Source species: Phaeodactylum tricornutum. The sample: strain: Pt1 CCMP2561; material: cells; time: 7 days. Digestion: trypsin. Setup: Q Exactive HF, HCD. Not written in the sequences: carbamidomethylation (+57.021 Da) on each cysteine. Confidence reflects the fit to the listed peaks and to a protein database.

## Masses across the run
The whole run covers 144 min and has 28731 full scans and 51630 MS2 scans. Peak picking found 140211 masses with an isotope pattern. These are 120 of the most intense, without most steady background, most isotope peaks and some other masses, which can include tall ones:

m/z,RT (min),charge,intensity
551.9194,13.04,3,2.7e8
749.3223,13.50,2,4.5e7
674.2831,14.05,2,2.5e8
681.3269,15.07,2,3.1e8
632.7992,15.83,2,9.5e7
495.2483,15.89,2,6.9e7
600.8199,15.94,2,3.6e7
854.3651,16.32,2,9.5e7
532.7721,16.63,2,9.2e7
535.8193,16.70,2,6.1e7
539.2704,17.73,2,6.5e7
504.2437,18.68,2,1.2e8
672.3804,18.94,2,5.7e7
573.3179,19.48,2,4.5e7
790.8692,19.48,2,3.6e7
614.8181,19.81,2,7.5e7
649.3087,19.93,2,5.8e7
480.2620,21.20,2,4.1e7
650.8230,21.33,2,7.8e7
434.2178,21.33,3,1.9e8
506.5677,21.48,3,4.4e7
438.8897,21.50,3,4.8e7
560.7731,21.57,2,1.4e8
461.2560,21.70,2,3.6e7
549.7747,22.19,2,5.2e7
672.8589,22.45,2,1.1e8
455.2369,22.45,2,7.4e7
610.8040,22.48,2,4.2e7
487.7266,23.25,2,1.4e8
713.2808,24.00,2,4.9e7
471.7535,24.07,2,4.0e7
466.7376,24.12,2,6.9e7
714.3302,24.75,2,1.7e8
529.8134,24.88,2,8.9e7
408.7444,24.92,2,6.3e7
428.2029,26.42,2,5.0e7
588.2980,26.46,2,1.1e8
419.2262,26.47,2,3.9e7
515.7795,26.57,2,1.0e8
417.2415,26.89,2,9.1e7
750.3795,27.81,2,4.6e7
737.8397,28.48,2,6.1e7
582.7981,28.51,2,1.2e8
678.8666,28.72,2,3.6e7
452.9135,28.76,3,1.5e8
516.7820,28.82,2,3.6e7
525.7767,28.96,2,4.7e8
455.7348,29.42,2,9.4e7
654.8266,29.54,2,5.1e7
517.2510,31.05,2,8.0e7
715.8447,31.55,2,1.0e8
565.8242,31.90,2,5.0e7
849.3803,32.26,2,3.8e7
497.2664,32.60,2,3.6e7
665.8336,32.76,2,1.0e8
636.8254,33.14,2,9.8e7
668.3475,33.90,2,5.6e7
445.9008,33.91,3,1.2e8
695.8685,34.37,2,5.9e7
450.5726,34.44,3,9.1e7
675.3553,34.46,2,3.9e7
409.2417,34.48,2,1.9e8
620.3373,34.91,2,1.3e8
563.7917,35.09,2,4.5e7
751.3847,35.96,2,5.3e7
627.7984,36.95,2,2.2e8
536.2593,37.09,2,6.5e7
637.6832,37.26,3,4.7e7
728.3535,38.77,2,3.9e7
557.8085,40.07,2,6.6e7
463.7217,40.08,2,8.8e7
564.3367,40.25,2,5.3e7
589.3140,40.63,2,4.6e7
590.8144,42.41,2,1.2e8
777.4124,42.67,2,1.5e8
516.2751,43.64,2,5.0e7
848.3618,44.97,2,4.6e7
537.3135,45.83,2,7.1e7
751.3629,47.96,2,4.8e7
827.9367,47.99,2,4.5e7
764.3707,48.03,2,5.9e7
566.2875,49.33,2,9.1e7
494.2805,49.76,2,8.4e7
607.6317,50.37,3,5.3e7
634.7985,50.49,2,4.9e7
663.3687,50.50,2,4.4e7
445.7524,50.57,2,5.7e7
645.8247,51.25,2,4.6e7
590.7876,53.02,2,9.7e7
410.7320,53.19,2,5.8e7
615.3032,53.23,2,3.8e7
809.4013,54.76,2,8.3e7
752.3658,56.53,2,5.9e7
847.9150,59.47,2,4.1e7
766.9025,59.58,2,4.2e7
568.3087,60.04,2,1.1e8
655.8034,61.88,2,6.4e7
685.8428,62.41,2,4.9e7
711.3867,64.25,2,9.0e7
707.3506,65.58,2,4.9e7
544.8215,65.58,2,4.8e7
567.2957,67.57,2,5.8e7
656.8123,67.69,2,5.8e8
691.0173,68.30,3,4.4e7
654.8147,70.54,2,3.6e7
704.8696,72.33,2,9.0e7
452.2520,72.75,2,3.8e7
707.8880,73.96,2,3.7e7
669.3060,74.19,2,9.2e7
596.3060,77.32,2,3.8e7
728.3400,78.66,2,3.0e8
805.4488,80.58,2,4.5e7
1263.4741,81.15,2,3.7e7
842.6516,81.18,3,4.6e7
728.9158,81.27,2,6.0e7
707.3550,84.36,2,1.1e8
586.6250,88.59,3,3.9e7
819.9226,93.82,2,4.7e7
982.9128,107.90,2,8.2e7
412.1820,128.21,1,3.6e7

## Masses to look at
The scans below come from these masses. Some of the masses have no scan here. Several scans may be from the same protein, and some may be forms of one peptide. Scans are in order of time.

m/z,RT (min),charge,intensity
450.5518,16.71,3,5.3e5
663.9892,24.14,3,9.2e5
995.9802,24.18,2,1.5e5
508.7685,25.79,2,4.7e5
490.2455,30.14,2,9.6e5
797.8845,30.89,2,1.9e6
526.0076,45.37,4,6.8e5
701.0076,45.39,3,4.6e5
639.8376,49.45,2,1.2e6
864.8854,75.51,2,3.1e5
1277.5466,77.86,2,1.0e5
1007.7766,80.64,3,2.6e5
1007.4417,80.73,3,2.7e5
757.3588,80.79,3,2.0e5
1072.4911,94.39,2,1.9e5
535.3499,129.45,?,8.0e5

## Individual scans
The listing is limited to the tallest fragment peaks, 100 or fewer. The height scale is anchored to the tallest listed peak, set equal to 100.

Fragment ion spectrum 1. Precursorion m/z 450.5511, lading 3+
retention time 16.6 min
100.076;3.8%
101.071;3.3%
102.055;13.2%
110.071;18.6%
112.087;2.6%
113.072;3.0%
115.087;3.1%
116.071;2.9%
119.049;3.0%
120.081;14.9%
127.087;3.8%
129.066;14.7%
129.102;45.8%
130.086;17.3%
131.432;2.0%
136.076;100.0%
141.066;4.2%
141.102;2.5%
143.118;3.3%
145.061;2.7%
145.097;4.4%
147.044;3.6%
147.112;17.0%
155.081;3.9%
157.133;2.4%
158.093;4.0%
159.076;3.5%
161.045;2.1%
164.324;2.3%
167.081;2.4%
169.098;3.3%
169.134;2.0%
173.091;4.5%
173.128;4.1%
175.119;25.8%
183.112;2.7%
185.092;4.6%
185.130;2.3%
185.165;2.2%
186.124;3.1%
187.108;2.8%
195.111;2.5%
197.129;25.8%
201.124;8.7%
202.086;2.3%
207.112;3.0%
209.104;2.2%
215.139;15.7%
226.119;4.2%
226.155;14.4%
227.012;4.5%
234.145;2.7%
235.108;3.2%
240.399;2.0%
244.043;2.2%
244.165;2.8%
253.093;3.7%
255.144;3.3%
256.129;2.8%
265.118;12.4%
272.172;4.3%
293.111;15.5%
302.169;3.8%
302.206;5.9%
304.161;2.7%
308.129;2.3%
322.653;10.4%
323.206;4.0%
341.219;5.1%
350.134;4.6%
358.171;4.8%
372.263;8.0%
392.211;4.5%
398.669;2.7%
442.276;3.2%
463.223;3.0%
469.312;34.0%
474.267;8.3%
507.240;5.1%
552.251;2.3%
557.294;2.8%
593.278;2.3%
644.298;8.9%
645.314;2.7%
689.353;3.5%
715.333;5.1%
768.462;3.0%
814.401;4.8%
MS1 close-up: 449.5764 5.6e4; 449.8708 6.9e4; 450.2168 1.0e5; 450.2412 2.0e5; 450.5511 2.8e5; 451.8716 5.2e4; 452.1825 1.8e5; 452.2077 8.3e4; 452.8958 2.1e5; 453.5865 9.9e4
Ranking:
1) EIYEVAHDTSGK selected as M+1 99%
Source protein: GST C-terminal domain-containing protein (PHATR_4227, B5Y516)
Peaks accounted for: {"102.055": "a1", "110.071": "Imm-H", "129.102": "y1-H2O", "130.086": "y1-NH3", "136.076": "Imm-Y", "147.112": "y1", "186.124": "y2-H2O", "187.108": "y2-NH3", "215.139": "a2", "322.653": "y6++", "358.171": "y7++", "392.211": "y4", "463.223": "y9-H2O++", "507.240": "y5", "644.298": "y6", "715.333": "y7", "814.401": "y8"}

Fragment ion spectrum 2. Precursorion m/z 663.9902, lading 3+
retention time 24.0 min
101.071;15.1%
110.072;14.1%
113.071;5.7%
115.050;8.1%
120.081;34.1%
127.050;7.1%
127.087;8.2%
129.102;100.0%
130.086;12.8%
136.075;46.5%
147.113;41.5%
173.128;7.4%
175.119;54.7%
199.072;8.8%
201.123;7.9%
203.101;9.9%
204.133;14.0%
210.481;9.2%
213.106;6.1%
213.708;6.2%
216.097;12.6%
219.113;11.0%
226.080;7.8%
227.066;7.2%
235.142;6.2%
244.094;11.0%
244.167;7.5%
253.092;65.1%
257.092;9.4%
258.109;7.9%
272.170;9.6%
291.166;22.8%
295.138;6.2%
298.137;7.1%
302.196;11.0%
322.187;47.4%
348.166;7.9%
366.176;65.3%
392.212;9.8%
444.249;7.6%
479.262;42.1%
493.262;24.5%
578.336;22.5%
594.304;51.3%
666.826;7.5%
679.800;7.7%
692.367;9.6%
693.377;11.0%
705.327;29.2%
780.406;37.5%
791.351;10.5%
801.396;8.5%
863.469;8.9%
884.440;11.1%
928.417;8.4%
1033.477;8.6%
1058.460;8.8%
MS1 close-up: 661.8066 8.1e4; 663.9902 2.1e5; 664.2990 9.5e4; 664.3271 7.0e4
Ranking:
1) DHILVGGGQDAM(ox)SVTTTSGK 99%
Source protein: Serine-threonine kinase receptor-associated protein (PTTT1_LOCUS19441, A0A8J9SUN8)
Peaks accounted for: {"101.071": "Imm-Q", "110.072": "Imm-H", "115.050": "int GG", "127.050": "b2++", "129.102": "y1-H2O", "130.086": "y1-NH3", "147.113": "y1", "173.128": "int VT-CO", "201.123": "int VT", "203.101": "int TT", "204.133": "y2", "216.097": "int QD-CO", "244.094": "int QD", "253.092": "b2", "291.166": "y3", "348.166": "b3-H2O", "366.176": "b3", "392.212": "y4", "479.262": "b4", "493.262": "y5", "578.336": "b5", "594.304": "y6", "692.367": "b7", "693.377": "y7", "780.406": "y8", "791.351": "b16-NH3++"}

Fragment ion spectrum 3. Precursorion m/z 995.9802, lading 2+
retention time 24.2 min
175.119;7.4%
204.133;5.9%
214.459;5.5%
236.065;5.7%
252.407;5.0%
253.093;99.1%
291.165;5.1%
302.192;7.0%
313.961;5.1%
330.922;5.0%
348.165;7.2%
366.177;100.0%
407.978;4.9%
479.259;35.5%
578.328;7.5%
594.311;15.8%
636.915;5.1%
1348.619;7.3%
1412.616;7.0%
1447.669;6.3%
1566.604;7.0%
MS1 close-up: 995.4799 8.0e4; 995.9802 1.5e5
Ranking:
1) DHILVGGGQDAM(ox)SVTTTSGK selected as M+1 90%
Source protein: Serine-threonine kinase receptor-associated protein (PTTT1_LOCUS19441, A0A8J9SUN8)
Peaks accounted for: {"204.133": "y2", "253.093": "b2", "291.165": "y3", "348.165": "b3-H2O", "366.177": "b3", "479.259": "b4", "578.328": "b5", "594.311": "y6", "1412.616": "y15"}

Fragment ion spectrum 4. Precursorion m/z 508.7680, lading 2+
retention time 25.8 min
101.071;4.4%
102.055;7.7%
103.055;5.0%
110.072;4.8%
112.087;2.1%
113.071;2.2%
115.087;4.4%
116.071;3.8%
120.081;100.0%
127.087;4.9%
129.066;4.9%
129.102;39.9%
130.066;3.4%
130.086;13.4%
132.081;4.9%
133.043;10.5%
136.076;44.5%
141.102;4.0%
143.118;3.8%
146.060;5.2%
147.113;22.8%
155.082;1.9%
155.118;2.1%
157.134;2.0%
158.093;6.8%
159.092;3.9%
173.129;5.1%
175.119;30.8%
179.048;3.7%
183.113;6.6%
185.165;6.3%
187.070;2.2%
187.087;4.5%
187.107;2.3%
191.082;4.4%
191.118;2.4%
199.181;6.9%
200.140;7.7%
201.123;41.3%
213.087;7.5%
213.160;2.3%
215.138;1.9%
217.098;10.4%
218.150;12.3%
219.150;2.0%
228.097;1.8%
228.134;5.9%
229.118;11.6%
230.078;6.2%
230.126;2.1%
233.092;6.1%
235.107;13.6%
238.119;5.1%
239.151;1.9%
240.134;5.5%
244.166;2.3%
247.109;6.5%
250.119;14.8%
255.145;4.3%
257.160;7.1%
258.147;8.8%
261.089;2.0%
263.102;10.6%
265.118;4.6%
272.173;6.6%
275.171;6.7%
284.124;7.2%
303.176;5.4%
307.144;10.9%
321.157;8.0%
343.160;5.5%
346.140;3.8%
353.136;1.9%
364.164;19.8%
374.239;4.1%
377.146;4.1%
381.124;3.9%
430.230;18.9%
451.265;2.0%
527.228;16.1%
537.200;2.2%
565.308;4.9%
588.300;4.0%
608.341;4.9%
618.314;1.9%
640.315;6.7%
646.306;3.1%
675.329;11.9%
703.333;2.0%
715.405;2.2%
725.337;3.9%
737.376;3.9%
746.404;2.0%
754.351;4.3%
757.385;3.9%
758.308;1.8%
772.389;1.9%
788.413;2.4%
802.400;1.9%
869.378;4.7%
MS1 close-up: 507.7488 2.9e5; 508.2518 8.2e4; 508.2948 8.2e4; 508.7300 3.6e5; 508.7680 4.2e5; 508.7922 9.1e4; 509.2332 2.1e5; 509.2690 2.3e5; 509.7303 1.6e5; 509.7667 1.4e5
Ranking:
1) DLISSAPDAK 99%
Source protein: GST C-terminal domain-containing protein (PHATR_4227, B5Y516)
Peaks accounted for: {"129.102": "y1-H2O", "130.086": "y1-NH3", "147.113": "y1", "200.140": "y2-H2O", "201.123": "a2", "218.150": "y2", "229.118": "b2", "430.230": "y4", "588.300": "y6", "675.329": "y7", "788.413": "y8"}
Apparently also in the isolation window: FDNLYGCK (2+), giving b2 263.102, y2 307.144, y3 364.164, b3 377.146, y4 527.228, y5 640.315, y6 754.351, y7 869.378

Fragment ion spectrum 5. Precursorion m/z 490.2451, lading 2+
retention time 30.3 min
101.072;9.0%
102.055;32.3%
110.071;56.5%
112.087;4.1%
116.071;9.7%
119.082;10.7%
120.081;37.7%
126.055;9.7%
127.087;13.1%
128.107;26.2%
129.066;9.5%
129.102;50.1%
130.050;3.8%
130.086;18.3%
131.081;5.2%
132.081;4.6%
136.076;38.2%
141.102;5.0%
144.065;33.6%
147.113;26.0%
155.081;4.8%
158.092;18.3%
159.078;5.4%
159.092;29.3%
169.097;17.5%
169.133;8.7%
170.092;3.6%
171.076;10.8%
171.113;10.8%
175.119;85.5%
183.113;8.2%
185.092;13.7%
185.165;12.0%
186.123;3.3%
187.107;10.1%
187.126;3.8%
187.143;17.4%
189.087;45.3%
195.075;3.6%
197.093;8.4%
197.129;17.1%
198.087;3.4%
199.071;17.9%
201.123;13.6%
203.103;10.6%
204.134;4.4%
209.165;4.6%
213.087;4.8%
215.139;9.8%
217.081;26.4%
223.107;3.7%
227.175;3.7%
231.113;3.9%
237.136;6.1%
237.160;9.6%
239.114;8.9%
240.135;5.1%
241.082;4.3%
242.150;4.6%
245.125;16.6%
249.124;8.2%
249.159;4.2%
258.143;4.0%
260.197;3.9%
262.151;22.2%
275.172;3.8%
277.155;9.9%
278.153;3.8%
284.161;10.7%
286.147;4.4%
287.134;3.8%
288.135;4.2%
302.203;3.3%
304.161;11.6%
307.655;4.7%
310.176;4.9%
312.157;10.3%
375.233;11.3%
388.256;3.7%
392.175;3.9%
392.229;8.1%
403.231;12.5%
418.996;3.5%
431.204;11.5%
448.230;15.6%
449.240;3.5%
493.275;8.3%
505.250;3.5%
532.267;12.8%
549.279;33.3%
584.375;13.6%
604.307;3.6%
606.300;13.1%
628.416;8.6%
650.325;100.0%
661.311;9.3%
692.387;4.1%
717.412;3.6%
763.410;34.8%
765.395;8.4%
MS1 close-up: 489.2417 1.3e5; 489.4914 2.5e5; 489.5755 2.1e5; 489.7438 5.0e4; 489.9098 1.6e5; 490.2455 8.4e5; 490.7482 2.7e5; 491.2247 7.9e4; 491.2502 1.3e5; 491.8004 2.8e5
Ranking:
1) DTITTWSR 99%
Source protein: Small ribosomal subunit protein uS19c (rps19, A0T0I2)
Peaks accounted for: {"112.087": "Imm-R-NH3", "158.092": "y1-NH3", "159.092": "Imm-W", "175.119": "y1", "189.087": "a2", "199.071": "b2-H2O", "217.081": "b2", "245.125": "y2-NH3", "262.151": "y2", "312.157": "b3-H2O", "431.204": "y3-NH3", "448.230": "y3", "549.279": "y4", "650.325": "y5", "763.410": "y6"}

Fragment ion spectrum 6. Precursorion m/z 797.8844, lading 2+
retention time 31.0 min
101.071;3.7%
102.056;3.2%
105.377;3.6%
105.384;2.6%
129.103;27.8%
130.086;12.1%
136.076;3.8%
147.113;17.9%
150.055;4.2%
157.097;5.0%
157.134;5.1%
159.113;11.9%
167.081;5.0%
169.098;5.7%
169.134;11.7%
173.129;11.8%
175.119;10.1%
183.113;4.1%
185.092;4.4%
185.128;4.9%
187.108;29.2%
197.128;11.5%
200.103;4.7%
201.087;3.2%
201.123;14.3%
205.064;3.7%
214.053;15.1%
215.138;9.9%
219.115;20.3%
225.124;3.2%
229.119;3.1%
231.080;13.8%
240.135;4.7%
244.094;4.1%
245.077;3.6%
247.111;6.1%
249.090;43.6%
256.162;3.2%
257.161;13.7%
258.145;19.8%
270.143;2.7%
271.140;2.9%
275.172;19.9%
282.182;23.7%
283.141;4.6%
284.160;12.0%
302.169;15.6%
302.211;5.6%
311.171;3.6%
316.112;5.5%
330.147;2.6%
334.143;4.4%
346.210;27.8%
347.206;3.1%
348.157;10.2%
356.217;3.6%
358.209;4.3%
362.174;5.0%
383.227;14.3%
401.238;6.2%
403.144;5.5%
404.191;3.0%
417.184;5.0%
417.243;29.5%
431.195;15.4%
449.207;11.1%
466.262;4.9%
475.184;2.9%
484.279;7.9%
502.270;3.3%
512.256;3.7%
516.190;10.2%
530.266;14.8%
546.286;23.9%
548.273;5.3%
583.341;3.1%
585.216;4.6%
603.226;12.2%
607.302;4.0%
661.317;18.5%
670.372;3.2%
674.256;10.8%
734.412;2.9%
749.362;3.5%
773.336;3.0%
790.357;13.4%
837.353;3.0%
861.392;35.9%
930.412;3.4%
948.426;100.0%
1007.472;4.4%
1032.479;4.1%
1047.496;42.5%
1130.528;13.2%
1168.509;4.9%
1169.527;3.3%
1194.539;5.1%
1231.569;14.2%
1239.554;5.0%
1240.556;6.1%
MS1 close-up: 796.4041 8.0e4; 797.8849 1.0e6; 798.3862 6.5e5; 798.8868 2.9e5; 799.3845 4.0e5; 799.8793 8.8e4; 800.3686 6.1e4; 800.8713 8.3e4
Ranking: unassigned

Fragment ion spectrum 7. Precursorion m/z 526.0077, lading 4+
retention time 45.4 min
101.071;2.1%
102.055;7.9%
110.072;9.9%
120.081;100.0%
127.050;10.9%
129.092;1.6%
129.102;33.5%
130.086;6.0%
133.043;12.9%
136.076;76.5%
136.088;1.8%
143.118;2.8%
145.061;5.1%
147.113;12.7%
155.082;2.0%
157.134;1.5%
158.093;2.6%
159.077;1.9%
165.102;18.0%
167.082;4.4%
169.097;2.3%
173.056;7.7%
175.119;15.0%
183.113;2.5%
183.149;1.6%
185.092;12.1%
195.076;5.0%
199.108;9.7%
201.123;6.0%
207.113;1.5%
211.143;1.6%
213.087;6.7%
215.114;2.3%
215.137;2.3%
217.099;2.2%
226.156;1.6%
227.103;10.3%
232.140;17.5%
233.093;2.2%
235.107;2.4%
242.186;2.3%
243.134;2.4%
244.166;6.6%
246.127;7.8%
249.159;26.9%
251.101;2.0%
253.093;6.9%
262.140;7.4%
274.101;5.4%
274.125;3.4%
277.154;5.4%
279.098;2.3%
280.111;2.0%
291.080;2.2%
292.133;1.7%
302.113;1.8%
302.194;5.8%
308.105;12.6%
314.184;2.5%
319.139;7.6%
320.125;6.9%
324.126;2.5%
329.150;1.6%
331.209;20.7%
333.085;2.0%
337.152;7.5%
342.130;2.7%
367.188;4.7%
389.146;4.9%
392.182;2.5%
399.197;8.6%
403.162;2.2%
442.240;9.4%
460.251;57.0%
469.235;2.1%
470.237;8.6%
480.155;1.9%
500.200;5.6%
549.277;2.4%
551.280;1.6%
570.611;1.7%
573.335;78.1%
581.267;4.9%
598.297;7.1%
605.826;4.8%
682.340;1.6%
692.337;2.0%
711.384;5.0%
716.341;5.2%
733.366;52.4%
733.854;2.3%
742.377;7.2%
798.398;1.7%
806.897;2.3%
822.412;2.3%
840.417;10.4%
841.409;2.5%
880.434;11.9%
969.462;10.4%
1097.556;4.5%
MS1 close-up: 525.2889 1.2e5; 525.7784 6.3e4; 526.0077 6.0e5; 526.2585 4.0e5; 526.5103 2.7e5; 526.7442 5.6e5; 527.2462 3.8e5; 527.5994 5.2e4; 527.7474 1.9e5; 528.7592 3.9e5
Ranking:
1) LYDPETGDLKEEIQAHDK 99%
Source protein: Serine-threonine kinase receptor-associated protein (PTTT1_LOCUS19441, A0A8J9SUN8)
Peaks accounted for: {"101.071": "Imm-Q", "102.055": "Imm-E", "110.072": "Imm-H", "129.102": "y1-H2O", "130.086": "y1-NH3", "136.076": "Imm-Y", "147.113": "y1", "249.159": "a2", "262.140": "y2", "274.101": "int TGD", "277.154": "b2", "342.130": "int DPE", "392.182": "b3", "399.197": "y3", "470.237": "y4", "500.200": "int PETGD", "549.277": "y9++", "570.611": "y15+++", "581.267": "y5-NH3", "598.297": "y5", "605.826": "y10++", "711.384": "y6", "733.366": "y13-H2O++", "733.854": "y13-NH3++", "742.377": "y13++", "806.897": "y14++", "822.412": "y7-H2O", "840.417": "y7", "969.462": "y8", "1097.556": "y9"}
Apparently also in the isolation window: GDFCIEVGR (2+), giving b2 173.056, y1 175.119, y2 232.140, b3 320.125, y3 331.209, y4 460.251, b4 480.155, y5 573.335, y7 880.434

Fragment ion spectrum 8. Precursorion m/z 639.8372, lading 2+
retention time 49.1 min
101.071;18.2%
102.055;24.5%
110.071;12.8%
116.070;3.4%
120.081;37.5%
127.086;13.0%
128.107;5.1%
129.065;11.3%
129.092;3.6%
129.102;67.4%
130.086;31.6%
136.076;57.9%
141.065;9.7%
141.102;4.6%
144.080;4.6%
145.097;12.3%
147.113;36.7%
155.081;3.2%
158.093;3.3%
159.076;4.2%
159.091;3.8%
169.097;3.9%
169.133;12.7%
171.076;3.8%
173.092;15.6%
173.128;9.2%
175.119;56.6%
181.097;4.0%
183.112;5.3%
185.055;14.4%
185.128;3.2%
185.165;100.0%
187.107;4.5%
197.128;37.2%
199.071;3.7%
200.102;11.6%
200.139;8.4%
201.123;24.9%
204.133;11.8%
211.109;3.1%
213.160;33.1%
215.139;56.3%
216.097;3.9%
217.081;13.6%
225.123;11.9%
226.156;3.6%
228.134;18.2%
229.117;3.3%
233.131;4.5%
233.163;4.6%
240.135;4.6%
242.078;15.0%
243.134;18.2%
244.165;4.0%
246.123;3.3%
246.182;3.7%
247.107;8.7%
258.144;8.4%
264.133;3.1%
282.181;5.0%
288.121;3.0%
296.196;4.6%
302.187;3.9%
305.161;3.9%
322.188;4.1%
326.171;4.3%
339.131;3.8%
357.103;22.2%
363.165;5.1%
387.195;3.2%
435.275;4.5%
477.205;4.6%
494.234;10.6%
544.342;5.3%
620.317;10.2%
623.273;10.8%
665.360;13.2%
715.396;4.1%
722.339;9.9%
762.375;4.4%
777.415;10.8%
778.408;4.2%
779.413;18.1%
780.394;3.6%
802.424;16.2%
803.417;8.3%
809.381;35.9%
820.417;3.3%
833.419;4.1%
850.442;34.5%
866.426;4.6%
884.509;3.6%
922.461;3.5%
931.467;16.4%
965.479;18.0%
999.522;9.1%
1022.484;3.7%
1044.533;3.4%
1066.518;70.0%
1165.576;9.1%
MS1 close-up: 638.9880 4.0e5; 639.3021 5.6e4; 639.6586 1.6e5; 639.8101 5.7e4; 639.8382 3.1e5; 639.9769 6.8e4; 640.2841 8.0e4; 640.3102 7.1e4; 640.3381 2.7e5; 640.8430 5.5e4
Ranking:
1) IVTDANTELFR 99%
Source protein: DUF3598 domain-containing protein (PHATRDRAFT_48208, B7G6C4)
Peaks accounted for: {"102.055": "Imm-E", "120.081": "Imm-F", "158.093": "y1-NH3", "175.119": "y1", "185.165": "a2", "213.160": "b2", "288.121": "int TDA", "296.196": "b3-H2O", "305.161": "y2-NH3", "322.188": "y2", "435.275": "y3", "665.360": "y5", "762.375": "y6-NH3", "779.413": "y6", "833.419": "y7-NH3", "850.442": "y7", "965.479": "y8", "1066.518": "y9", "1165.576": "y10"}

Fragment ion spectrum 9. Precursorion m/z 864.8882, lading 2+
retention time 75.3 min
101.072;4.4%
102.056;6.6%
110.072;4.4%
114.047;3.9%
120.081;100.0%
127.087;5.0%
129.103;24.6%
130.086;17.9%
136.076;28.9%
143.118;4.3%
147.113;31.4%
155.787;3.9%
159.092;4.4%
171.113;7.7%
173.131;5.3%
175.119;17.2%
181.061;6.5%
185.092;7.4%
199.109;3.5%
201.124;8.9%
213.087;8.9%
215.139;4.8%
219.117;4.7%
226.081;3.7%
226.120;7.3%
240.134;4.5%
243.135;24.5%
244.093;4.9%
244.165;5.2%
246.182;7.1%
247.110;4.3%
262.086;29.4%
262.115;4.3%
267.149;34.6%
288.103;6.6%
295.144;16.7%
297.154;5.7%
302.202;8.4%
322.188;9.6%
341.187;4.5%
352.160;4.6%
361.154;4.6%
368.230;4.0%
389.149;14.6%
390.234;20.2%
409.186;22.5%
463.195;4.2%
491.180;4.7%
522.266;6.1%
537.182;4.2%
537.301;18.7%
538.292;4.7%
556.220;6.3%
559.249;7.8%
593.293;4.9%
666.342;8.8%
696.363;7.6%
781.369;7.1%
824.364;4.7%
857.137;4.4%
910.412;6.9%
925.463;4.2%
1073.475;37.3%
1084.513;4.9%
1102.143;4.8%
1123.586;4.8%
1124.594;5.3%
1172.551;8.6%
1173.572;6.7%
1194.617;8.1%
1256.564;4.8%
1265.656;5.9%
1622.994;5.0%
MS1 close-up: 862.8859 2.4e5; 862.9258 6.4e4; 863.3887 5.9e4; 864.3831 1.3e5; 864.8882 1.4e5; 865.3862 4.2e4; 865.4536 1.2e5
Ranking:
1) FFNM(ox)VYEDEFGSVK selected as M+1 99%
Source protein: Serine-threonine kinase receptor-associated protein (PTTT1_LOCUS19441, A0A8J9SUN8)
Peaks accounted for: {"102.056": "Imm-E", "120.081": "Imm-F", "129.103": "y1-H2O", "130.086": "y1-NH3", "136.076": "Imm-Y", "147.113": "y1", "219.117": "int M(ox)V-CO", "246.182": "y2", "247.110": "int M(ox)V", "262.086": "int NM(ox)", "262.115": "int FN", "267.149": "a2", "295.144": "b2", "361.154": "int NM(ox)V", "390.234": "y4", "409.186": "b3", "537.182": "int YEDE", "537.301": "y5", "556.220": "b4", "666.342": "y6", "781.369": "y7", "910.412": "y8", "1073.475": "y9", "1172.551": "y10"}

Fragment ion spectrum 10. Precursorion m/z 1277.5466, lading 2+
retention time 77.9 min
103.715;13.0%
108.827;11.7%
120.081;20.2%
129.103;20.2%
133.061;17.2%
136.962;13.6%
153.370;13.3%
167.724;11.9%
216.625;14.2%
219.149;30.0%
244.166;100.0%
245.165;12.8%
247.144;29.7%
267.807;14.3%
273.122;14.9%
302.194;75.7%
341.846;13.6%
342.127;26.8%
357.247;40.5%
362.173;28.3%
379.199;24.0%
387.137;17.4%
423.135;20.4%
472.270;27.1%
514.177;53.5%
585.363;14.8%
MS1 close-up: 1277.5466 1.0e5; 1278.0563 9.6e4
Ranking:
1) VFDCPEDGDLTDDDVM(ox)EIDLPK 90%
Source protein: Serine-threonine kinase receptor-associated protein (PTTT1_LOCUS19441, A0A8J9SUN8)
Peaks accounted for: {"120.081": "Imm-F", "129.103": "y1-H2O", "219.149": "a2", "244.166": "y2", "247.144": "b2", "342.127": "int PED", "357.247": "y3", "362.173": "b3", "423.135": "int FDC", "472.270": "y4", "514.177": "int PEDGD", "585.363": "y5"}

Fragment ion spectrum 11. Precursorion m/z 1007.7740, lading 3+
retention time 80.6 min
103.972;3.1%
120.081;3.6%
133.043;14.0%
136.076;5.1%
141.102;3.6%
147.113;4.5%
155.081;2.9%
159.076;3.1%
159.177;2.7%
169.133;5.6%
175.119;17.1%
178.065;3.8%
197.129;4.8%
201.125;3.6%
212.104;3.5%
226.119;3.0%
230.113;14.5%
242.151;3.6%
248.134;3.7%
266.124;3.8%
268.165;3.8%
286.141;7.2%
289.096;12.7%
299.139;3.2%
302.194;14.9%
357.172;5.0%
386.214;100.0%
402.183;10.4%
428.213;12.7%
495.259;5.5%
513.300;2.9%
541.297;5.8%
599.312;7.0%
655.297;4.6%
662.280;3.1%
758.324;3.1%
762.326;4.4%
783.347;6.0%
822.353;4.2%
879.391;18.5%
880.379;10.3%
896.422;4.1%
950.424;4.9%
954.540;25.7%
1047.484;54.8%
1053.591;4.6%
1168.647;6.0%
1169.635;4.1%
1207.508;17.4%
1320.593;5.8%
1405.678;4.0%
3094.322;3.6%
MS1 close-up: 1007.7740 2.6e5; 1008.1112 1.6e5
Ranking:
1) DGLAALCGCPGSGPVCQLCPAGSSFDPNR selected as M+1 85%
Source protein: Uncharacterized protein (PHATRDRAFT_46547, B7G1L3)
Peaks accounted for: {"120.081": "Imm-F", "133.043": "Imm-C(cam)", "155.081": "int PG", "169.133": "int PV-CO", "175.119": "y1", "197.129": "int PV", "212.104": "int PN", "226.119": "int PAG", "242.151": "int QL", "286.141": "b3", "289.096": "int CQ", "357.172": "b4", "386.214": "y3", "428.213": "b5", "495.259": "int PGSGPV", "513.300": "a6", "541.297": "b6", "879.391": "y8", "950.424": "y9", "1047.484": "y10", "1207.508": "y11", "1320.593": "y12"}

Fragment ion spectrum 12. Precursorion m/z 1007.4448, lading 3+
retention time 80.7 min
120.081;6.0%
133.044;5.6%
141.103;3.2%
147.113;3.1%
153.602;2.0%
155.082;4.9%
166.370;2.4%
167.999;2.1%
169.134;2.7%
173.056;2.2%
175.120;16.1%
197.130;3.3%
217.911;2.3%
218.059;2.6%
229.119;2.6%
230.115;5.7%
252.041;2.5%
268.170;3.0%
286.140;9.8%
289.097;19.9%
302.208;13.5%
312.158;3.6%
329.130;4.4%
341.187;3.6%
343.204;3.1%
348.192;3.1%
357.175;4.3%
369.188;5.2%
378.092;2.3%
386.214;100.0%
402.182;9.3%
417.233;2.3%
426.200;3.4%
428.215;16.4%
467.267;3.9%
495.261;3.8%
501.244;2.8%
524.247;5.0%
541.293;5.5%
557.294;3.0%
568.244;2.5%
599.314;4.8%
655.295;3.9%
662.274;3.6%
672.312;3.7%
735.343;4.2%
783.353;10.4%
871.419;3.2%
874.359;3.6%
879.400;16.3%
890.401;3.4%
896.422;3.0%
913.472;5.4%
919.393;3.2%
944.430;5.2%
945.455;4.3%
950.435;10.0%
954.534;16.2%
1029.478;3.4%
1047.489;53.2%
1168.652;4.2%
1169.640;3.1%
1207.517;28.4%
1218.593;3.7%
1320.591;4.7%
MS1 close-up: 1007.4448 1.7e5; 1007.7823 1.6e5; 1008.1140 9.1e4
Ranking:
1) DGLAALCGCPGSGPVCQLCPAGSSFDPNR 99%
Source protein: Uncharacterized protein (PHATRDRAFT_46547, B7G1L3)
Peaks accounted for: {"120.081": "Imm-F", "133.044": "Imm-C(cam)", "155.082": "int PG", "169.134": "int PV-CO", "173.056": "b2", "175.120": "y1", "197.130": "int PV", "218.059": "int CG", "286.140": "b3", "289.097": "int CQ", "329.130": "int CPA", "357.175": "b4", "369.188": "y3-NH3", "378.092": "int CGC", "386.214": "y3", "402.182": "int CQL", "428.215": "b5", "495.261": "int PGSGPV", "501.244": "y4", "524.247": "y10++", "541.293": "b6", "735.343": "y6", "879.400": "y8", "950.435": "y9", "1029.478": "y10-H2O", "1047.489": "y10", "1207.517": "y11", "1320.591": "y12"}

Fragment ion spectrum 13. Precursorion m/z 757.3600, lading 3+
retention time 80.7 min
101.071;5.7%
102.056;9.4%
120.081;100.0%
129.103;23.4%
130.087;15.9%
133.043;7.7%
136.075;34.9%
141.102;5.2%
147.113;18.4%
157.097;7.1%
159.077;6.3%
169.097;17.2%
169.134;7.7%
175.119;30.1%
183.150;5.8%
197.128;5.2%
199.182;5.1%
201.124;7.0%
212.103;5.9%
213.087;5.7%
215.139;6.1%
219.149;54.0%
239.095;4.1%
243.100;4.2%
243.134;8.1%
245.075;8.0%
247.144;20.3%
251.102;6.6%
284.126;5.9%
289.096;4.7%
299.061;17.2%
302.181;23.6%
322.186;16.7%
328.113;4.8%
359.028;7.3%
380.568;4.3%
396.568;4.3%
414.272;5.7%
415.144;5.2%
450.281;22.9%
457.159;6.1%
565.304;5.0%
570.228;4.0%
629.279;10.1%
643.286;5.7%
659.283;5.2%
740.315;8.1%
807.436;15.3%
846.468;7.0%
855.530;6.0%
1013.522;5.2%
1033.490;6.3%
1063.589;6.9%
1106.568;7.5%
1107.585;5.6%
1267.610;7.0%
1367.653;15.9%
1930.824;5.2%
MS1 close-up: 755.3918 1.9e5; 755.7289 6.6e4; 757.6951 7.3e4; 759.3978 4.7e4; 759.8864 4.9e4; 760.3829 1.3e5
Ranking:
1) FVSPDDELTCGEIELDFRK 90%
Source protein: Uncharacterized protein (PHATRDRAFT_46547, B7G1L3)
Peaks accounted for: {"102.056": "Imm-E", "120.081": "Imm-F", "129.103": "y1-H2O", "130.087": "y1-NH3", "133.043": "Imm-C(cam)", "147.113": "y1", "219.149": "a2", "247.144": "b2", "328.113": "int PDD", "415.144": "int SPDD", "450.281": "y3", "457.159": "int PDDE", "565.304": "y4", "807.436": "y6", "1106.568": "y9", "1367.653": "y11"}

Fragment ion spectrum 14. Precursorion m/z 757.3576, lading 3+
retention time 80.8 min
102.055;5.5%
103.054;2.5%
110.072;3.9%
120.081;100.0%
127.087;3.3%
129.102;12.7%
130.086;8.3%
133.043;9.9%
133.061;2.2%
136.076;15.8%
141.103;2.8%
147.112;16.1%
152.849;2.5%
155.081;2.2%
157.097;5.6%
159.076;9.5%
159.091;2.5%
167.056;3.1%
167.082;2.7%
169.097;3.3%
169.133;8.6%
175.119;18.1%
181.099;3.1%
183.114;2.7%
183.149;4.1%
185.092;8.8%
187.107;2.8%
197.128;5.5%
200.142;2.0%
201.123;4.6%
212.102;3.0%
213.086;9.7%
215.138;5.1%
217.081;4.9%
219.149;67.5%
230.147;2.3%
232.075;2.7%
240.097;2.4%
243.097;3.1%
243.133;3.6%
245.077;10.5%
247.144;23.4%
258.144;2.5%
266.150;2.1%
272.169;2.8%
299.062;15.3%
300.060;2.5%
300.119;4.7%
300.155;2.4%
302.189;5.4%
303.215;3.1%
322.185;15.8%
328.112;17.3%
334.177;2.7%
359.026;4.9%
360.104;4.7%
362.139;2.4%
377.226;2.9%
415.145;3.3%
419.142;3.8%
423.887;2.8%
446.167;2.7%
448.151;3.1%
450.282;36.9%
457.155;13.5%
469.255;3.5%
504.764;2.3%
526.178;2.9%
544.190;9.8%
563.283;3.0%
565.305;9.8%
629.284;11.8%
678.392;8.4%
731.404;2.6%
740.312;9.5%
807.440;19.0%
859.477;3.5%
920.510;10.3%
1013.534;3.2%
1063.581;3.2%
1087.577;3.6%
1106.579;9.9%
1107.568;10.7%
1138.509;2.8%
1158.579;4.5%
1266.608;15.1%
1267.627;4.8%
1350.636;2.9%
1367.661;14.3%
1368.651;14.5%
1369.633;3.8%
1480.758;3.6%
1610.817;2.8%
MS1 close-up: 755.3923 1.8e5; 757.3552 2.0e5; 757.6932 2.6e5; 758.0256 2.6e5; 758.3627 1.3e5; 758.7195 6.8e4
Same precursor as scan 13 and at about the same time. The peaks in common include scan 13's b2, y1, y3, y4, y6, y9 and y11.
Ranking:
1) FVSPDDELTCGEIELDFRK 99%
Source protein: Uncharacterized protein (PHATRDRAFT_46547, B7G1L3)
Peaks accounted for: {"102.055": "Imm-E", "120.081": "Imm-F", "129.102": "y1-H2O", "130.086": "y1-NH3", "133.043": "Imm-C(cam)", "147.112": "y1", "157.097": "int SP-CO", "167.082": "int SP-H2O", "169.097": "int VS-H2O", "185.092": "int SP", "187.107": "int VS", "197.128": "int LT-H2O", "213.086": "int PD", "215.138": "int LT", "217.081": "int DE-CO", "219.149": "a2", "243.133": "int EL", "245.077": "int DE", "247.144": "b2", "300.119": "int SPD", "300.155": "int GEI", "303.215": "y2", "328.112": "int PDD", "334.177": "b3", "360.104": "int DDE", "415.145": "int SPDD", "448.151": "int TCGE", "450.282": "y3", "457.155": "int PDDE", "565.305": "y4", "678.392": "y5", "807.440": "y6", "920.510": "y7", "1106.579": "y9", "1266.608": "y10", "1350.636": "y11-NH3", "1367.661": "y11", "1480.758": "y12"}

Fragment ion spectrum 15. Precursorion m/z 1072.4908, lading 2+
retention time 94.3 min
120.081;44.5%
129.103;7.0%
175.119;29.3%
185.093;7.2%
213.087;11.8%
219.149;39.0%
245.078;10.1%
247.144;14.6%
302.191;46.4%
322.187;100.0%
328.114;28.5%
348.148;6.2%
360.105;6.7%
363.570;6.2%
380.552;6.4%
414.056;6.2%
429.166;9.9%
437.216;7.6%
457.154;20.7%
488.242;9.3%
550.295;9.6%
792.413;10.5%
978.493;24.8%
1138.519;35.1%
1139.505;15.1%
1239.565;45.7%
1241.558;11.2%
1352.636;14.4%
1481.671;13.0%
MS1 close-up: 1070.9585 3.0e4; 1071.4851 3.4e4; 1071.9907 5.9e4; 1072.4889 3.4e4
Ranking:
1) FVSPDDELTCGEIELDFR selected as M+2 99%
Source protein: Uncharacterized protein (PHATRDRAFT_46547, B7G1L3)
Peaks accounted for: {"120.081": "Imm-F", "175.119": "y1", "185.093": "int SP", "213.087": "int PD", "219.149": "a2", "245.078": "int DE", "247.144": "b2", "322.187": "y2", "328.114": "int PDD", "360.105": "int DDE", "437.216": "y3", "457.154": "int PDDE", "550.295": "y4", "792.413": "y6", "978.493": "y8", "1138.519": "y9", "1239.565": "y10", "1352.636": "y11", "1481.671": "y12"}

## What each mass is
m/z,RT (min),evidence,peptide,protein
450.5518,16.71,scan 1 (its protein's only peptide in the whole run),EIYEVAHDTSGK selected as M+1,GST C-terminal domain-containing protein (B5Y516) (rests on one peptide)
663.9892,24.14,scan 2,DHILVGGGQDAM(ox)SVTTTSGK,Serine-threonine kinase receptor-associated protein (A0A8J9SUN8)
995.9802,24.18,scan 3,DHILVGGGQDAM(ox)SVTTTSGK selected as M+1,Serine-threonine kinase receptor-associated protein (A0A8J9SUN8)
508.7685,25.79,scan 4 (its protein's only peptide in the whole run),DLISSAPDAK,GST C-terminal domain-containing protein (B5Y516) (rests on one peptide)
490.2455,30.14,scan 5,DTITTWSR,rps19
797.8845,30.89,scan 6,not assigned,-
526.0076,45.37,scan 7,LYDPETGDLKEEIQAHDK,Serine-threonine kinase receptor-associated protein (A0A8J9SUN8)
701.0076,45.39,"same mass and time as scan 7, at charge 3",LYDPETGDLKEEIQAHDK,Serine-threonine kinase receptor-associated protein (A0A8J9SUN8)
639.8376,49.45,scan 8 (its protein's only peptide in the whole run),IVTDANTELFR,DUF3598 domain-containing protein (B7G6C4) (rests on one peptide)
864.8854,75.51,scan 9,FFNM(ox)VYEDEFGSVK selected as M+1,Serine-threonine kinase receptor-associated protein (A0A8J9SUN8)
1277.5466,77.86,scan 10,VFDCPEDGDLTDDDVM(ox)EIDLPK,Serine-threonine kinase receptor-associated protein (A0A8J9SUN8)
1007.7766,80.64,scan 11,DGLAALCGCPGSGPVCQLCPAGSSFDPNR selected as M+1,Uncharacterized protein (B7G1L3)
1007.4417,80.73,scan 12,DGLAALCGCPGSGPVCQLCPAGSSFDPNR,Uncharacterized protein (B7G1L3)
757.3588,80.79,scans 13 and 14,FVSPDDELTCGEIELDFRK,Uncharacterized protein (B7G1L3)
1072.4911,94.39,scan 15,FVSPDDELTCGEIELDFR selected as M+2,Uncharacterized protein (B7G1L3)
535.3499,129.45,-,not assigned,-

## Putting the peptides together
- Scans 1 and 4: 2 peptides of GST C-terminal domain-containing protein (PHATR_4227, B5Y516). These scans cover residues 5-14 and 113-124 of its 327 residues.
- Scans 2, 3, 7, 9 and 10: 4 peptides of Serine-threonine kinase receptor-associated protein (PTTT1_LOCUS19441, A0A8J9SUN8). These scans cover residues 123-144, 175-192, 245-264 and 272-285 of its 293 residues.
- Scans 11, 12, 13, 14 and 15: 3 peptides of Uncharacterized protein (PHATRDRAFT_46547, B7G1L3). These scans cover residues 268-315 of its 464 residues.